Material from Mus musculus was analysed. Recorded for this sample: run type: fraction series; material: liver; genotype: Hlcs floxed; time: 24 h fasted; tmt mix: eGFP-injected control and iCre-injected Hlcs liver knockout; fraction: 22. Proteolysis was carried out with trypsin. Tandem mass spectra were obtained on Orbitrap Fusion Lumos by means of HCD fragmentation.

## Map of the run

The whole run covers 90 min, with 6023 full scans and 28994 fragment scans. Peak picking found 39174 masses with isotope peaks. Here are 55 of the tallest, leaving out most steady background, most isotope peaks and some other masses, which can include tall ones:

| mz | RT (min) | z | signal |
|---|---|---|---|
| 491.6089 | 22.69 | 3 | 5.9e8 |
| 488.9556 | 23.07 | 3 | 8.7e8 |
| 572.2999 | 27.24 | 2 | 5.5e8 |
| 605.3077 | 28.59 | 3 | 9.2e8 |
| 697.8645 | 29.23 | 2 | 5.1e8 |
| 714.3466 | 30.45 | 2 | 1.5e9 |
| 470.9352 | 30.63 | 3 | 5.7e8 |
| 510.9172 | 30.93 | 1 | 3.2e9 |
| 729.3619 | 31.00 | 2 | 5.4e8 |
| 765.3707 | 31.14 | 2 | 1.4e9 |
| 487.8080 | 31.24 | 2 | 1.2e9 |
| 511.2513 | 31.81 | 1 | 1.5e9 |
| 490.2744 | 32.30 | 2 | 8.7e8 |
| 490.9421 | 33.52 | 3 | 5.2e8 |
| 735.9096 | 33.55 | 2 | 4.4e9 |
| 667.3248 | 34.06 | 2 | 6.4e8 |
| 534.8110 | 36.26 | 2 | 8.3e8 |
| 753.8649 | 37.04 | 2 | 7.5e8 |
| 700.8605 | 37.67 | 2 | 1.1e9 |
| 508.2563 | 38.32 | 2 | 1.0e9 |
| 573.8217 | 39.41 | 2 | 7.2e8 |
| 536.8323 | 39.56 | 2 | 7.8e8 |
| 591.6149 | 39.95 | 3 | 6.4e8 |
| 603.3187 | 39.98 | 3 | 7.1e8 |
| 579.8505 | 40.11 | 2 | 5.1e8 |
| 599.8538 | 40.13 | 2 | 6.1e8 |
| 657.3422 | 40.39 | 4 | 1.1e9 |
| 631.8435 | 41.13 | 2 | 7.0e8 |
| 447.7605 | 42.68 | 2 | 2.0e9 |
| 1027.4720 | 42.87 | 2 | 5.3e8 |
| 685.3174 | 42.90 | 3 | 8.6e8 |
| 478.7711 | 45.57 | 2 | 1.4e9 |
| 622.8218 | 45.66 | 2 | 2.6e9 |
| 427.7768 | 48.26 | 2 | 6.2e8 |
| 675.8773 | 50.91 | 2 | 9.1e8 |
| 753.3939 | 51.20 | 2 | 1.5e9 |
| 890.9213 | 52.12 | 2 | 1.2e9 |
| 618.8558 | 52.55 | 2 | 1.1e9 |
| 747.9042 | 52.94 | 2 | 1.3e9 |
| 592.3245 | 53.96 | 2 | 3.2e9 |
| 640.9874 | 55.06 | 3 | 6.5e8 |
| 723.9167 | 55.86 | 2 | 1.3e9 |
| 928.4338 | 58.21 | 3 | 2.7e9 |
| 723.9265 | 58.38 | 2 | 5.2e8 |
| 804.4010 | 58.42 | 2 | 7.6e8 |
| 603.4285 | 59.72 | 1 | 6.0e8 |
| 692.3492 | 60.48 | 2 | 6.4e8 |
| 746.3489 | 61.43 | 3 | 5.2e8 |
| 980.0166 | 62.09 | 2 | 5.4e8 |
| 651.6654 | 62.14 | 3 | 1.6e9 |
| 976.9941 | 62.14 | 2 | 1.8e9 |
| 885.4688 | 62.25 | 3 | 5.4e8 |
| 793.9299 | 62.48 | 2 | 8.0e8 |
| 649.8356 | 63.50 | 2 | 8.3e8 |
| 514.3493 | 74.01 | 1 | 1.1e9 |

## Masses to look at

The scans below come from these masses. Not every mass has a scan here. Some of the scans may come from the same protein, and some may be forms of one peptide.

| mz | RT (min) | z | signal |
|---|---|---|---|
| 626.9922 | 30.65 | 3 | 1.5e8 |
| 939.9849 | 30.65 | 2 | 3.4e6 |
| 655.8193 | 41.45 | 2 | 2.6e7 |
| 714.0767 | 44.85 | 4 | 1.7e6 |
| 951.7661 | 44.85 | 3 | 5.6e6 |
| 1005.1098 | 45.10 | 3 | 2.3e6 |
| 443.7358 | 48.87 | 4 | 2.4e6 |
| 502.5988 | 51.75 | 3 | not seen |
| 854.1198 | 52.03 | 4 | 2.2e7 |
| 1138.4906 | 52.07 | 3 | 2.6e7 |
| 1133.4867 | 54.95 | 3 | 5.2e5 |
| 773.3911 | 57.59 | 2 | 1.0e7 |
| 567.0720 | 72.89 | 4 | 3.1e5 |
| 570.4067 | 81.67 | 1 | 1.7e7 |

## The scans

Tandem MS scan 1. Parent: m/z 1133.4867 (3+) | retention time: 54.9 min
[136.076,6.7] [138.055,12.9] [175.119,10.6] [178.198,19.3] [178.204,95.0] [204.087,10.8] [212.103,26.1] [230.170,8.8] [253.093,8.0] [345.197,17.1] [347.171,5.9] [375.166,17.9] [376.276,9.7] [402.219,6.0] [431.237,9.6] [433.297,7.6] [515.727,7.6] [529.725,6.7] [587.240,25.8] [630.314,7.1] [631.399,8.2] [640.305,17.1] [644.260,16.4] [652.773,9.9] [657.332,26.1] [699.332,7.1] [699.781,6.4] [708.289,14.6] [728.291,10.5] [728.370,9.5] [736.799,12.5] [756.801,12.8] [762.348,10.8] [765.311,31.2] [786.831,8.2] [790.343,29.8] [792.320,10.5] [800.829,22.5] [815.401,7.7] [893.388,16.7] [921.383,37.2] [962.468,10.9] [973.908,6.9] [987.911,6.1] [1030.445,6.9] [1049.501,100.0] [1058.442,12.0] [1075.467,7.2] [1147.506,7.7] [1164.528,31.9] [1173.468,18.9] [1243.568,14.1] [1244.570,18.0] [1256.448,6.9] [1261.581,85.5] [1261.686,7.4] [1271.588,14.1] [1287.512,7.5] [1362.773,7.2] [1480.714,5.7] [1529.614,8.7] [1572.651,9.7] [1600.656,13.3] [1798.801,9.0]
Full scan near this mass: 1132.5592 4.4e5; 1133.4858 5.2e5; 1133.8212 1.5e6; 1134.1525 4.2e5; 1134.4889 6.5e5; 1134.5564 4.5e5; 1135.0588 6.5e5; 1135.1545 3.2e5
Annotated peaks:
m/z 175.119: y1
m/z 431.237: y3
m/z 657.332: y5
m/z 728.370: y6
m/z 815.401: y7
m/z 962.468: y8
m/z 1049.501: y9
m/z 1164.528: y10
m/z 1261.581: y11
m/z 1798.801: y15
m/z 345.197: b1
m/z 402.219: b2
m/z 630.314: b4
m/z 790.343: b5
m/z 921.383: b6
m/z 1058.442: b7
m/z 529.725: b7++
m/z 1173.468: b8
m/z 587.240: b8++
m/z 1287.512: b9
m/z 644.260: b9++
m/z 708.289: b10++
m/z 736.799: b11++
m/z 1529.614: b12
m/z 765.311: b12++
m/z 1600.656: b13
m/z 800.829: b13++
m/z 987.911: b16++
m/z 640.305: y5-NH3
m/z 1147.506: y10-NH3
m/z 1243.568: y11-H2O
m/z 699.781: b10-NH3++
m/z 728.291: b11-NH3++
m/z 756.801: b12-NH3++
m/z 792.320: b13-NH3++
m/z 762.348: a5
m/z 893.388: a6
m/z 1030.445: a7
m/z 1572.651: a13
m/z 212.103: internal-PN
m/z 253.093: internal-HD
m/z 375.166: internal-PNY
m/z 136.076: immonium Y
m/z 230.170: whole tag
m/z 1244.570: y11-H2O M+1
Proposed sequence: [TMT6plex]-DGPMC[Carbamidomethyl]MHDNQGGAPNYYPN[Deamidated]SFSAPEQQR
Assignment confidence: 99%

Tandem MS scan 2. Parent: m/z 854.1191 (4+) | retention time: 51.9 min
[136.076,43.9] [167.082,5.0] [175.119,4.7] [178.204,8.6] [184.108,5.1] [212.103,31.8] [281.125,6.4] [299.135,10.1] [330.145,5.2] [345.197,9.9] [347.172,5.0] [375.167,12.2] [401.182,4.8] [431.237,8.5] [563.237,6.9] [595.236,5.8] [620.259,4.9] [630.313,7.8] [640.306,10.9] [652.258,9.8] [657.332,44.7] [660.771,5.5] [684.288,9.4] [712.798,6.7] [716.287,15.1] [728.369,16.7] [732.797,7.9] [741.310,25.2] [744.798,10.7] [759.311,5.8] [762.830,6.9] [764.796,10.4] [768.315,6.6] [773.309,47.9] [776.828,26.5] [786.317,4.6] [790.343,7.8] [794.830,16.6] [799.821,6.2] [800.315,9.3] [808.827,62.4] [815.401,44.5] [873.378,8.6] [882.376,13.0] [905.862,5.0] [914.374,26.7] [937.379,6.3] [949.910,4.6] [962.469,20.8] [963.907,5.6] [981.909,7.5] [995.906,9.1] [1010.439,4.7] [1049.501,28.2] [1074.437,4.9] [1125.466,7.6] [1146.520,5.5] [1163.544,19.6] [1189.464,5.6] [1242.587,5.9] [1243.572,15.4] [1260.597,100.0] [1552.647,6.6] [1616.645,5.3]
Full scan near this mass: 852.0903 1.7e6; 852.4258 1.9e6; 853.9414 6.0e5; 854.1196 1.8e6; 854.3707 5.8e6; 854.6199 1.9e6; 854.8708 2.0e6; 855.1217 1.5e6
Compared with scan 1, this peptide measures about 15.01 Da heavier. Recurring here: scan 1's b5, y1, y3, y5, y6, y7, y8 and y9.
Annotated peaks:
m/z 175.119: y1
m/z 431.237: y3
m/z 657.332: y5
m/z 728.369: y6
m/z 815.401: y7
m/z 962.469: y8
m/z 1049.501: y9
m/z 1163.544: y10
m/z 1260.597: y11
m/z 345.197: b1
m/z 630.313: b4
m/z 790.343: b5
m/z 937.379: b6
m/z 1074.437: b7
m/z 1189.464: b8
m/z 595.236: b8++
m/z 652.258: b9++
m/z 716.287: b10++
m/z 744.798: b11++
m/z 773.309: b12++
m/z 1616.645: b13
m/z 808.827: b13++
m/z 914.374: b15++
m/z 995.906: b16++
m/z 640.306: y5-NH3
m/z 1146.520: y10-NH3
m/z 1242.587: y11-H2O
m/z 1243.572: y11-NH3
m/z 873.378: b6-CH4SO
m/z 1010.439: b7-CH4SO
m/z 1125.466: b8-CH4SO
m/z 764.796: b12-NH3++
m/z 1552.647: b13-CH4SO
m/z 799.821: b13-H2O++
m/z 800.315: b13-NH3++
m/z 905.862: b15-NH3++
m/z 184.108: internal-PN-CO
m/z 212.103: internal-PN
m/z 281.125: internal-PNS-H2O
m/z 299.135: internal-PNS
m/z 375.167: internal-PNY
m/z 136.076: immonium Y
Proposed sequence: [TMT6plex]-DGPMC[Carbamidomethyl]M[Oxidation]HDNQGGAPNYYPNSFSAPEQQR
Assignment confidence: 99%

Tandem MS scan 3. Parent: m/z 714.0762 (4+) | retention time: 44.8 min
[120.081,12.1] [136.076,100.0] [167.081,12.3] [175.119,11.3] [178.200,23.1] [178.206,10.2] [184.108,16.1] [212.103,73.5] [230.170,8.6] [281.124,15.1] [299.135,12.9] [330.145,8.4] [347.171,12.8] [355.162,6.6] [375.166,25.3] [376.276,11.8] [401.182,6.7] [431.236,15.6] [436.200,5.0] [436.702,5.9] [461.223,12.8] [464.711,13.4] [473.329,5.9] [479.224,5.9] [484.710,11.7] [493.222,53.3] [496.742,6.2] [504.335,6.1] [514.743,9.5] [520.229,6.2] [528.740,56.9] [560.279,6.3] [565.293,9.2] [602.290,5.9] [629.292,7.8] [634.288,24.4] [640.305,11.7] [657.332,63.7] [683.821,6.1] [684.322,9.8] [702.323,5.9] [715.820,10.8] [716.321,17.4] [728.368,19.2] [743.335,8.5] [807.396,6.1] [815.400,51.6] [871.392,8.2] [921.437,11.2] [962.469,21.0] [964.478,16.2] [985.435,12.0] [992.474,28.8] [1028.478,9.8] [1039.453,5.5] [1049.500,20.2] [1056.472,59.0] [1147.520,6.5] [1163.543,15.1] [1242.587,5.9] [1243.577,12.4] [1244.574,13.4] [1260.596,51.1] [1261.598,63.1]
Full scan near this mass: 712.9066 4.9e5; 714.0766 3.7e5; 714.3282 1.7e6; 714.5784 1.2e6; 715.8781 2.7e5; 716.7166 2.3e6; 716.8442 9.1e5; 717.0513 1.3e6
Relative to scan 2, the neutral mass is about 560.17 Da lighter. Recurring here: scan 2's y3, y5, y6, y7, y8, y9, y10 and y11. Shifted by that mass, divided by the ion's charge: scan 2's b8 to 629.292 (b3 here), b10++ to 436.200 (b5++ here), b11++ to 464.711 (b6++ here), b12++ to 493.222 (b7++ here), b13 to 1056.472 (b8 here).
Annotated peaks:
m/z 175.119: y1
m/z 431.236: y3
m/z 560.279: y4
m/z 657.332: y5
m/z 728.368: y6
m/z 815.400: y7
m/z 962.469: y8
m/z 1049.500: y9
m/z 1163.543: y10
m/z 1260.596: y11
m/z 629.292: b3
m/z 743.335: b4
m/z 871.392: b5
m/z 436.200: b5++
m/z 464.711: b6++
m/z 985.435: b7
m/z 493.222: b7++
m/z 1056.472: b8
m/z 528.740: b8++
m/z 634.288: b10++
m/z 715.820: b11++
m/z 1147.520: b19++
m/z 640.305: y5-NH3
m/z 1242.587: y11-H2O
m/z 1243.577: y11-NH3
m/z 565.293: b3-CH4SO
m/z 807.396: b5-CH4SO
m/z 921.437: b7-CH4SO
m/z 484.710: b7-NH3++
m/z 992.474: b8-CH4SO
m/z 1039.453: b8-NH3
m/z 520.229: b8-NH3++
m/z 1028.478: a8
m/z 184.108: internal-PN-CO
m/z 212.103: internal-PN
m/z 281.124: internal-PNS-H2O
m/z 299.135: internal-PNS
m/z 355.162: internal-PEQ
m/z 375.166: internal-PNY
m/z 120.081: immonium F
m/z 136.076: immonium Y
m/z 230.170: whole tag
m/z 716.321: b11++ M+1
m/z 1244.574: y11-NH3 M+1
m/z 1261.598: y11 M+1
Proposed sequence: [TMT6plex]-M[Oxidation]HDNQGGAPNYYPNSFSAPEQQR
Assignment confidence: 95%
Alternatives: [TMT6plex]-MH[Oxidation]DNQGGAPNYYPNSFSAPEQQR, 5%

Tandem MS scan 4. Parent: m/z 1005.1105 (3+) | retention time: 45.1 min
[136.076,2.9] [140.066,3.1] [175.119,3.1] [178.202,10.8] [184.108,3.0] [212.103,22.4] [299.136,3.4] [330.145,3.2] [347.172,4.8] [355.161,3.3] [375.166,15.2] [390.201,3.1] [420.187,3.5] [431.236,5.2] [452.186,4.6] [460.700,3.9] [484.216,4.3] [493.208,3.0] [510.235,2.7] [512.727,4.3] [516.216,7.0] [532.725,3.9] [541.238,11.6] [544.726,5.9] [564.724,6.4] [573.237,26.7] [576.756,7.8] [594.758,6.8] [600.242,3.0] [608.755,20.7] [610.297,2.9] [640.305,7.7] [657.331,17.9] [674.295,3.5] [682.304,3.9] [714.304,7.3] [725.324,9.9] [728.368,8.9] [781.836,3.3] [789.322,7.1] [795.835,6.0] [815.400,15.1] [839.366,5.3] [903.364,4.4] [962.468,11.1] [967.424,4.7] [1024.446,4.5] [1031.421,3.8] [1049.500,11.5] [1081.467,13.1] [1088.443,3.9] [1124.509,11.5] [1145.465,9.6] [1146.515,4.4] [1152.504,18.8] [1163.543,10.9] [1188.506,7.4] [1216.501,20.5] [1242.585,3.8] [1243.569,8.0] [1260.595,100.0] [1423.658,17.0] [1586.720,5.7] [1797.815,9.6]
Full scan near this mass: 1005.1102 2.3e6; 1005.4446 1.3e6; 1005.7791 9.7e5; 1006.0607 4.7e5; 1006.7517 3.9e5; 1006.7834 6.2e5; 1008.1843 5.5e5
Compared with scan 3, the neutral mass is about 160.03 Da heavier. Recurring here: that scan's y3, y5, y6, y7, y8, y9, y10 and y11. Moved by the same mass, divided by the ion's charge: that scan's b3 to 789.322 (b4 here), b4 to 903.364 (b5 here), b5 to 1031.421 (b6 here), b5++ to 516.216 (b6++ here), b6++ to 544.726 (b7++ here).
Annotated peaks:
m/z 175.119: y1
m/z 431.236: y3
m/z 657.331: y5
m/z 728.368: y6
m/z 815.400: y7
m/z 962.468: y8
m/z 1049.500: y9
m/z 1163.543: y10
m/z 1260.595: y11
m/z 1423.658: y12
m/z 1586.720: y13
m/z 1797.815: y15
m/z 390.201: b1
m/z 674.295: b3
m/z 789.322: b4
m/z 903.364: b5
m/z 452.186: b5++
m/z 1031.421: b6
m/z 516.216: b6++
m/z 1088.443: b7
m/z 544.726: b7++
m/z 1145.465: b8
m/z 573.237: b8++
m/z 1216.501: b9
m/z 608.755: b9++
m/z 714.304: b11++
m/z 795.835: b12++
m/z 640.305: y5-NH3
m/z 1146.515: y10-NH3
m/z 1242.585: y11-H2O
m/z 1243.569: y11-NH3
m/z 610.297: b3-CH4SO
m/z 725.324: b4-CH4SO
m/z 839.366: b5-CH4SO
m/z 967.424: b6-CH4SO
m/z 1024.446: b7-CH4SO
m/z 1081.467: b8-CH4SO
m/z 564.724: b8-NH3++
m/z 1152.504: b9-CH4SO
m/z 600.242: b9-NH3++
m/z 1188.506: a9
m/z 184.108: internal-PN-CO
m/z 212.103: internal-PN
m/z 299.136: internal-PNS
m/z 355.161: internal-PEQ
m/z 375.166: internal-PNY
m/z 136.076: immonium Y
Proposed sequence: [TMT6plex]-C[Carbamidomethyl]M[Oxidation]HDNQGGAPNYYPNSFSAPEQQR
Assignment confidence: 95%

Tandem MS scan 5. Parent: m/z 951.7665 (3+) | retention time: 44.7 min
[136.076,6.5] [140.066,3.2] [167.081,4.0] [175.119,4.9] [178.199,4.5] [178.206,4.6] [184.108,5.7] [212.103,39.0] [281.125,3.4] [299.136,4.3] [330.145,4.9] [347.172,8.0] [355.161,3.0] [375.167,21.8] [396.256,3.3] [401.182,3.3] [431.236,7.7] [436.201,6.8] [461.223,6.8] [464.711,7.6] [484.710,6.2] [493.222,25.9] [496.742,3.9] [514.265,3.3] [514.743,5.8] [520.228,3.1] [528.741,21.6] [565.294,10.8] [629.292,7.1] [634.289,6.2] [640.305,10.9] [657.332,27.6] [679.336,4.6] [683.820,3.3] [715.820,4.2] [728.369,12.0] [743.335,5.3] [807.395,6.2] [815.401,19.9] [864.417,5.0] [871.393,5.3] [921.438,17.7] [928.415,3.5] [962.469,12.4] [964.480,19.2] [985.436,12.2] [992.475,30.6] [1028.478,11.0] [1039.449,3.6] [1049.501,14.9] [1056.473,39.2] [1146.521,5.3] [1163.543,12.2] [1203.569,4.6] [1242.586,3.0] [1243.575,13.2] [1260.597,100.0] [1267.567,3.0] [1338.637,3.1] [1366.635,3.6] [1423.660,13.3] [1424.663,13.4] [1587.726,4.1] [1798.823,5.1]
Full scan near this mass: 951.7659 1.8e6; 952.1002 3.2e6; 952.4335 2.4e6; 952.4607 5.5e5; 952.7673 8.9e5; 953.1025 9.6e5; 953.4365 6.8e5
The same neutral mass as scan 3, in a different charge state and at about the same time. Recurring here: that scan's y3, y5, y6, y7, y8, y9, y10 and y11.
Annotated peaks:
m/z 175.119: y1
m/z 431.236: y3
m/z 657.332: y5
m/z 728.369: y6
m/z 815.401: y7
m/z 962.469: y8
m/z 1049.501: y9
m/z 1163.543: y10
m/z 1260.597: y11
m/z 1423.660: y12
m/z 514.265: b2
m/z 629.292: b3
m/z 743.335: b4
m/z 871.393: b5
m/z 436.201: b5++
m/z 928.415: b6
m/z 464.711: b6++
m/z 985.436: b7
m/z 493.222: b7++
m/z 1056.473: b8
m/z 528.741: b8++
m/z 1267.567: b10
m/z 634.289: b10++
m/z 715.820: b11++
m/z 640.305: y5-NH3
m/z 1146.521: y10-NH3
m/z 1242.586: y11-H2O
m/z 1243.575: y11-NH3
m/z 565.294: b3-CH4SO
m/z 679.336: b4-CH4SO
m/z 807.395: b5-CH4SO
m/z 864.417: b6-CH4SO
m/z 921.438: b7-CH4SO
m/z 484.710: b7-NH3++
m/z 992.475: b8-CH4SO
m/z 1039.449: b8-NH3
m/z 520.228: b8-NH3++
m/z 1203.569: b10-CH4SO
m/z 1366.635: b11-CH4SO
m/z 1028.478: a8
m/z 184.108: internal-PN-CO
m/z 212.103: internal-PN
m/z 281.125: internal-PNS-H2O
m/z 299.136: internal-PNS
m/z 355.161: internal-PEQ
m/z 375.167: internal-PNY
m/z 136.076: immonium Y
m/z 1424.663: y12 M+1
Proposed sequence: [TMT6plex]-M[Oxidation]HDNQGGAPNYYPNSFSAPEQQR
Assignment confidence: 70%
Alternatives: [TMT6plex]-MH[Oxidation]DNQGGAPNYYPNSFSAPEQQR, 25%

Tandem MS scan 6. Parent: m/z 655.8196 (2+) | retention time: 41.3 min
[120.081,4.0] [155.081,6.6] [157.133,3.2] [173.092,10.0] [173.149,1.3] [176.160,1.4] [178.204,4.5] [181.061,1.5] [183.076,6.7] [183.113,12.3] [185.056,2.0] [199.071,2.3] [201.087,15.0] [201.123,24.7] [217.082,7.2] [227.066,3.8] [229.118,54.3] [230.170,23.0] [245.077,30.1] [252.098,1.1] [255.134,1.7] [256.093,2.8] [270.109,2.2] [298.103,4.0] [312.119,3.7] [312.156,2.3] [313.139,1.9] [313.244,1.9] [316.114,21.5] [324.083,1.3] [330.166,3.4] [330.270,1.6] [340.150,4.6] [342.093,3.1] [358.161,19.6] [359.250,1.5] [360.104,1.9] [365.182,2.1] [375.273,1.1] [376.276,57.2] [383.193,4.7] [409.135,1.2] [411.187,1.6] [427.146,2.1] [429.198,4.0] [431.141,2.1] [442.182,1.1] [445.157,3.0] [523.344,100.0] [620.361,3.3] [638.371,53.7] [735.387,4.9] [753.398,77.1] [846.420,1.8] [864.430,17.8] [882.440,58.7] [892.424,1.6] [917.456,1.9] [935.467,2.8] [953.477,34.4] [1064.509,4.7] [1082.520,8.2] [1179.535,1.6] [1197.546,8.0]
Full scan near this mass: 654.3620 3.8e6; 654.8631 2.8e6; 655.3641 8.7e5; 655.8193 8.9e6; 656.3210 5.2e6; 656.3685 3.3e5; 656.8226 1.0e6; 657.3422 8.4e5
Annotated peaks:
m/z 376.276: y1
m/z 523.344: y2
m/z 638.371: y3
m/z 753.398: y4
m/z 882.440: y5
m/z 953.477: y6
m/z 1082.520: y7
m/z 1197.546: y8
m/z 229.118: b2
m/z 358.161: b3
m/z 429.198: b4
m/z 359.250: y1-NH3
m/z 620.361: y3-H2O
m/z 735.387: y4-H2O
m/z 864.430: y5-H2O
m/z 935.467: y6-H2O
m/z 1064.509: y7-H2O
m/z 1179.535: y8-H2O
m/z 340.150: b3-H2O
m/z 411.187: b4-H2O
m/z 201.123: a2
m/z 330.166: a3
m/z 173.092: internal-EA-CO
m/z 183.076: internal-EA-H2O
m/z 201.087: internal-EA
m/z 217.082: internal-DE-CO
m/z 227.066: internal-DE-H2O
m/z 245.077: internal-DE
m/z 298.103: internal-DEA-H2O
m/z 316.114: internal-DEA
m/z 342.093: internal-EDD-H2O
m/z 360.104: internal-EDD
m/z 431.141: internal-AEDD
m/z 445.157: internal-DEAE
m/z 120.081: immonium F
m/z 230.170: whole tag
Proposed sequence: LDEAEDDFK[TMT6plex]
Assignment confidence: 99%

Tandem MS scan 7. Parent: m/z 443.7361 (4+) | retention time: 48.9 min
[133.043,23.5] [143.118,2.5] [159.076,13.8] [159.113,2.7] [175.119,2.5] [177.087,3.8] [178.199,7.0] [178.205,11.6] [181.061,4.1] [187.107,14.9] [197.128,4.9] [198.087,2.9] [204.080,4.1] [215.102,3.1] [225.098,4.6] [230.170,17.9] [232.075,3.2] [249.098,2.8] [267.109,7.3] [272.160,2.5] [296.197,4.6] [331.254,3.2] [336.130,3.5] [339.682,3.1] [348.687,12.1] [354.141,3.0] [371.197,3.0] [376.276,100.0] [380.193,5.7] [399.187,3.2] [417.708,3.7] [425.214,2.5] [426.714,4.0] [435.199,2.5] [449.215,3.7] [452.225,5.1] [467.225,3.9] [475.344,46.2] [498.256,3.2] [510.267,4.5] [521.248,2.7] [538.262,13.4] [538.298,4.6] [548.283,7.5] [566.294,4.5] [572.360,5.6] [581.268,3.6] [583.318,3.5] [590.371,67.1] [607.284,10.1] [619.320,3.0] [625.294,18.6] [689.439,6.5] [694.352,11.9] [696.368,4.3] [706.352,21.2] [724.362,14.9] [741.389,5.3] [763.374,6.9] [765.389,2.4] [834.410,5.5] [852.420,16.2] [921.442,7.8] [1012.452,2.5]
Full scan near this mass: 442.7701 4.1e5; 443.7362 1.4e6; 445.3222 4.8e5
Annotated peaks:
m/z 376.276: y1
m/z 475.344: y2
m/z 590.371: y3
m/z 689.439: y4
m/z 159.076: b2
m/z 272.160: b3
m/z 538.262: b5
m/z 625.294: b6
m/z 724.362: b7
m/z 852.420: b8
m/z 426.714: b8++
m/z 1012.452: b9
m/z 572.360: y3-H2O
m/z 607.284: b6-H2O
m/z 706.352: b7-H2O
m/z 834.410: b8-H2O
m/z 417.708: b8-H2O++
m/z 510.267: a5
m/z 696.368: a7
m/z 159.113: internal-SV-CO
m/z 187.107: internal-SV
m/z 204.080: internal-C[Carbamidomethyl]A-CO
m/z 215.102: internal-VD
m/z 225.098: internal-HS
m/z 232.075: internal-C[Carbamidomethyl]A
m/z 249.098: internal-EH-H2O
m/z 267.109: internal-EH
m/z 336.130: internal-EHS-H2O
m/z 354.141: internal-EHS
m/z 380.193: internal-LEH
m/z 452.225: internal-HSVQ
m/z 467.225: internal-LEHS
m/z 133.043: immonium C(cam)
m/z 230.170: whole tag
Proposed sequence: SALEHSVQC[Carbamidomethyl]AVDVK[TMT6plex]
Assignment confidence: 99%

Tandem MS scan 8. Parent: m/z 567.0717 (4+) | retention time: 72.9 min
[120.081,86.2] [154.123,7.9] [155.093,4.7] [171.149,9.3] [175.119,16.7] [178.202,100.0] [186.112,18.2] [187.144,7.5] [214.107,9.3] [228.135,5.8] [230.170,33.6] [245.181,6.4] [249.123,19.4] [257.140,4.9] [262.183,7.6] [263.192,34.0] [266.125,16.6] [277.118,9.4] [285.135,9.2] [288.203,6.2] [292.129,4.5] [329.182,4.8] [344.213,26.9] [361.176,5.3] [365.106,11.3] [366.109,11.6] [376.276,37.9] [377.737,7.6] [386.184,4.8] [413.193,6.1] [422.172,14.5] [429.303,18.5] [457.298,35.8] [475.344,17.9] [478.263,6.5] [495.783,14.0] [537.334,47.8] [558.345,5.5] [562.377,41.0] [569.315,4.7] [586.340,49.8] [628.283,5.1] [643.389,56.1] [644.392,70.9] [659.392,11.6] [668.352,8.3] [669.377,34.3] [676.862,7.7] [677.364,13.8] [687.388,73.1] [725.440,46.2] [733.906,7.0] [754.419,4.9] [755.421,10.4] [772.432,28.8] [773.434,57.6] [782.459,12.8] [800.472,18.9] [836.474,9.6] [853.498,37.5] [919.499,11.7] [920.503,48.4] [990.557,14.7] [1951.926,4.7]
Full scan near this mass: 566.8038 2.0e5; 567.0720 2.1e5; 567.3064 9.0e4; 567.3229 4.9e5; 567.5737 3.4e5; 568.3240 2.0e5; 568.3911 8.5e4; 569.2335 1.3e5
Annotated peaks: no assignments
Proposed sequence: unidentified

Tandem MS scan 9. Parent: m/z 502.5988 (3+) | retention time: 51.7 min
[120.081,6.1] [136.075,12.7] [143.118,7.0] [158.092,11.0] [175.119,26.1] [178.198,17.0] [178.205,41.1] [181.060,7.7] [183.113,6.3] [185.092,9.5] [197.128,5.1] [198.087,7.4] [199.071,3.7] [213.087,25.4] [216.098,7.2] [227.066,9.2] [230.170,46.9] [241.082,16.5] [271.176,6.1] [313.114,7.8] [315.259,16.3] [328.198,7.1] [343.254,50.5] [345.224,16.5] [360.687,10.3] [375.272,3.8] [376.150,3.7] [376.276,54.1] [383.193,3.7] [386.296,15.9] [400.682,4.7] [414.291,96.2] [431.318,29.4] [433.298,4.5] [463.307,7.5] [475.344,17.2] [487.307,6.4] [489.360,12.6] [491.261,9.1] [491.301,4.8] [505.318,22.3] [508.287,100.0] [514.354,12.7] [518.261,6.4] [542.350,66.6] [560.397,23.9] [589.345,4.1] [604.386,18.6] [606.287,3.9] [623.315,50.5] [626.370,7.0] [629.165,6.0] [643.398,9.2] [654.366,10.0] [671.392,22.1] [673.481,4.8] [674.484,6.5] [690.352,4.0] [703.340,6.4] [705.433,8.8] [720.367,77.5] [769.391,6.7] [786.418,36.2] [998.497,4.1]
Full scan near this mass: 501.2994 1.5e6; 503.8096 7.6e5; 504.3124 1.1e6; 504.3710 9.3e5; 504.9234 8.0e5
Annotated peaks:
m/z 175.119: y1
m/z 345.224: y3
m/z 508.287: y4
m/z 623.315: y5
m/z 720.367: y6
m/z 360.687: y6++
m/z 343.254: b1
m/z 414.291: b2
m/z 542.350: b3
m/z 671.392: b4
m/z 786.418: b5
m/z 998.497: b7
m/z 158.092: y1-NH3
m/z 271.176: y2-NH3
m/z 328.198: y3-NH3
m/z 491.261: y4-NH3
m/z 606.287: y5-NH3
m/z 703.340: y6-NH3
m/z 654.366: b4-NH3
m/z 769.391: b5-NH3
m/z 315.259: a1
m/z 386.296: a2
m/z 514.354: a3
m/z 643.398: a4
m/z 185.092: internal-DP-CO
m/z 213.087: internal-DP
m/z 376.150: internal-PDY
m/z 136.075: immonium Y
m/z 230.170: whole tag
Proposed sequence: [TMT6plex]-LAQEDPDYGLR
Assignment confidence: 99%

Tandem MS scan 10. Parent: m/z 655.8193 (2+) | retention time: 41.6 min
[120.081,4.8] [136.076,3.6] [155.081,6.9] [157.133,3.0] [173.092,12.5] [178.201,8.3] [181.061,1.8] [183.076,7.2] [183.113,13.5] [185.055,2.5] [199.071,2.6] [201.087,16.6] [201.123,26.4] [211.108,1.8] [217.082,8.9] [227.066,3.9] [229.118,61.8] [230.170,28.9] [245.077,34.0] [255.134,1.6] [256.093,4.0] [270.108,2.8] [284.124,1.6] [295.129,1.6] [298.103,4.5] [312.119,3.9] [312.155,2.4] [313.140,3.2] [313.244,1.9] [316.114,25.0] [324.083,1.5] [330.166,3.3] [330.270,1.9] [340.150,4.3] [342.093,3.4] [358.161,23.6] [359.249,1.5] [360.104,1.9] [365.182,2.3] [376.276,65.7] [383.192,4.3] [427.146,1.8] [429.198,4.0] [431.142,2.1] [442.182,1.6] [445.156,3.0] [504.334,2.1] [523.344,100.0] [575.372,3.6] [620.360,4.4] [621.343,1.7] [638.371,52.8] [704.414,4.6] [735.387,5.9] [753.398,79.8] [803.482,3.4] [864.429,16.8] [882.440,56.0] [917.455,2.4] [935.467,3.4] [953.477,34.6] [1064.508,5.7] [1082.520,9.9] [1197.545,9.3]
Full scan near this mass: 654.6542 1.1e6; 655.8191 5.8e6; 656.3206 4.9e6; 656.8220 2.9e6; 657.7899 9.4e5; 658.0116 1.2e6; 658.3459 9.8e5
The same precursor as scan 6 and at about the same time. The peaks in common include scan 6's y1, y2, y3, y4, y5, y6, y7 and y8.
Annotated peaks:
m/z 376.276: y1
m/z 523.344: y2
m/z 638.371: y3
m/z 753.398: y4
m/z 882.440: y5
m/z 953.477: y6
m/z 1082.520: y7
m/z 1197.545: y8
m/z 229.118: b2
m/z 358.161: b3
m/z 429.198: b4
m/z 359.249: y1-NH3
m/z 620.360: y3-H2O
m/z 621.343: y3-NH3
m/z 735.387: y4-H2O
m/z 864.429: y5-H2O
m/z 935.467: y6-H2O
m/z 1064.508: y7-H2O
m/z 211.108: b2-H2O
m/z 340.150: b3-H2O
m/z 201.123: a2
m/z 330.166: a3
m/z 173.092: internal-EA-CO
m/z 183.076: internal-EA-H2O
m/z 201.087: internal-EA
m/z 217.082: internal-DE-CO
m/z 227.066: internal-DE-H2O
m/z 245.077: internal-DE
m/z 298.103: internal-DEA-H2O
m/z 316.114: internal-DEA
m/z 342.093: internal-EDD-H2O
m/z 360.104: internal-EDD
m/z 431.142: internal-AEDD
m/z 445.156: internal-DEAE
m/z 120.081: immonium F
m/z 230.170: whole tag
Proposed sequence: LDEAEDDFK[TMT6plex]
Assignment confidence: 99%

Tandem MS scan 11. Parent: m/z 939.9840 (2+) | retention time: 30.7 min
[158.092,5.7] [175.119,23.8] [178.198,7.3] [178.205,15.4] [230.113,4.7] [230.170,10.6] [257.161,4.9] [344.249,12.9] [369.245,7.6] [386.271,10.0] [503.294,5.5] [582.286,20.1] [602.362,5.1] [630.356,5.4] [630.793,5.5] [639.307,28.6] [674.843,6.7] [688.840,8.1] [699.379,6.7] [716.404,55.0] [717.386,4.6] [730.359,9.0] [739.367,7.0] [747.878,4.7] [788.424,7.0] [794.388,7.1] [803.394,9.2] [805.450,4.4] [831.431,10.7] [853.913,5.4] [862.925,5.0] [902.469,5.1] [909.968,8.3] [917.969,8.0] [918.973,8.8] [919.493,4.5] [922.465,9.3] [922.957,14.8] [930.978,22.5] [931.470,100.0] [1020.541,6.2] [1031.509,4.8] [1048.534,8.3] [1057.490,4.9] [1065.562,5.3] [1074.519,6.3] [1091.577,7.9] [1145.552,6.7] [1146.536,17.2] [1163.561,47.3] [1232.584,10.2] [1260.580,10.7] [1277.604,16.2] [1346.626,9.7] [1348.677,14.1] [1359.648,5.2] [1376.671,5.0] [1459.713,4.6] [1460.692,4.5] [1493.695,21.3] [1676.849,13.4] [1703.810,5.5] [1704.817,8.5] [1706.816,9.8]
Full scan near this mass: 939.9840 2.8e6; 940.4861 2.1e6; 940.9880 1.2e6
Annotated peaks:
m/z 175.119: y1
m/z 503.294: y4
m/z 602.362: y5
m/z 716.404: y6
m/z 831.431: y7
m/z 1074.519: y9
m/z 1145.552: y10
m/z 1232.584: y11
m/z 1346.626: y12
m/z 1493.695: y13
m/z 386.271: b1
m/z 805.450: b5
m/z 919.493: b6
m/z 1048.534: b7
m/z 1163.561: b8
m/z 582.286: b8++
m/z 1277.604: b9
m/z 639.307: b9++
m/z 1376.671: b10
m/z 688.840: b10++
m/z 739.367: b11++
m/z 803.394: b12++
m/z 158.092: y1-NH3
m/z 257.161: y2-NH3
m/z 699.379: y6-NH3
m/z 1057.490: y9-NH3
m/z 630.356: b3-NH3
m/z 717.386: b4-NH3
m/z 788.424: b5-NH3
m/z 902.469: b6-NH3
m/z 1031.509: b7-NH3
m/z 1146.536: b8-NH3
m/z 1260.580: b9-NH3
m/z 630.793: b9-NH3++
m/z 1359.648: b10-NH3
m/z 1459.713: b11-H2O
m/z 1460.692: b11-NH3
m/z 730.359: b11-H2O++
m/z 794.388: b12-H2O++
m/z 1020.541: a7
m/z 1348.677: a10
m/z 930.978: prec-H2O++
m/z 931.470: prec-NH3++
m/z 230.113: internal-TQ
m/z 230.170: whole tag
Proposed sequence: [TMT6plex]-RFNSANEDNVTQVR
Assignment confidence: 99%

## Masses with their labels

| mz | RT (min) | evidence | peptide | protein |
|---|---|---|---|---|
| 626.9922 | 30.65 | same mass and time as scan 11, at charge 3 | [TMT6plex]-RFNSANEDNVTQVR | Cat |
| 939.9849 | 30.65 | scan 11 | [TMT6plex]-RFNSANEDNVTQVR | Cat |
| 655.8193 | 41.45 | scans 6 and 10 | LDEAEDDFK[TMT6plex] | Dnajc3 |
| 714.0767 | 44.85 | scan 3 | [TMT6plex]-M[Oxidation]HDNQGGAPNYYPNSFSAPEQQR (site uncertain) | Cat |
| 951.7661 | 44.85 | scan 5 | [TMT6plex]-M[Oxidation]HDNQGGAPNYYPNSFSAPEQQR (site uncertain) | Cat |
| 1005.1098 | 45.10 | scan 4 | [TMT6plex]-C[Carbamidomethyl]M[Oxidation]HDNQGGAPNYYPNSFSAPEQQR | Cat |
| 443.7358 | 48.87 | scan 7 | SALEHSVQC[Carbamidomethyl]AVDVK[TMT6plex] | Cat |
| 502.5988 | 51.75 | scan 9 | [TMT6plex]-LAQEDPDYGLR | Cat |
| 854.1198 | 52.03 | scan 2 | [TMT6plex]-DGPMC[Carbamidomethyl]M[Oxidation]HDNQGGAPNYYPNSFSAPEQQR | Cat |
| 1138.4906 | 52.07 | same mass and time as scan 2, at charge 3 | [TMT6plex]-DGPMC[Carbamidomethyl]M[Oxidation]HDNQGGAPNYYPNSFSAPEQQR | Cat |
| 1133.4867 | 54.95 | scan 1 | [TMT6plex]-DGPMC[Carbamidomethyl]MHDNQGGAPNYYPN[Deamidated]SFSAPEQQR | Cat |
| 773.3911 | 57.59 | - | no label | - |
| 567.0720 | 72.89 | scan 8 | no label | - |
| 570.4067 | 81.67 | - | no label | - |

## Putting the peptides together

- Scans 1, 2, 3, 4, 5, 7, 9 and 11: 6 peptides of Catalase (Cat, P24270). These scans cover residues 253-263 and 389-444 of its 527 residues.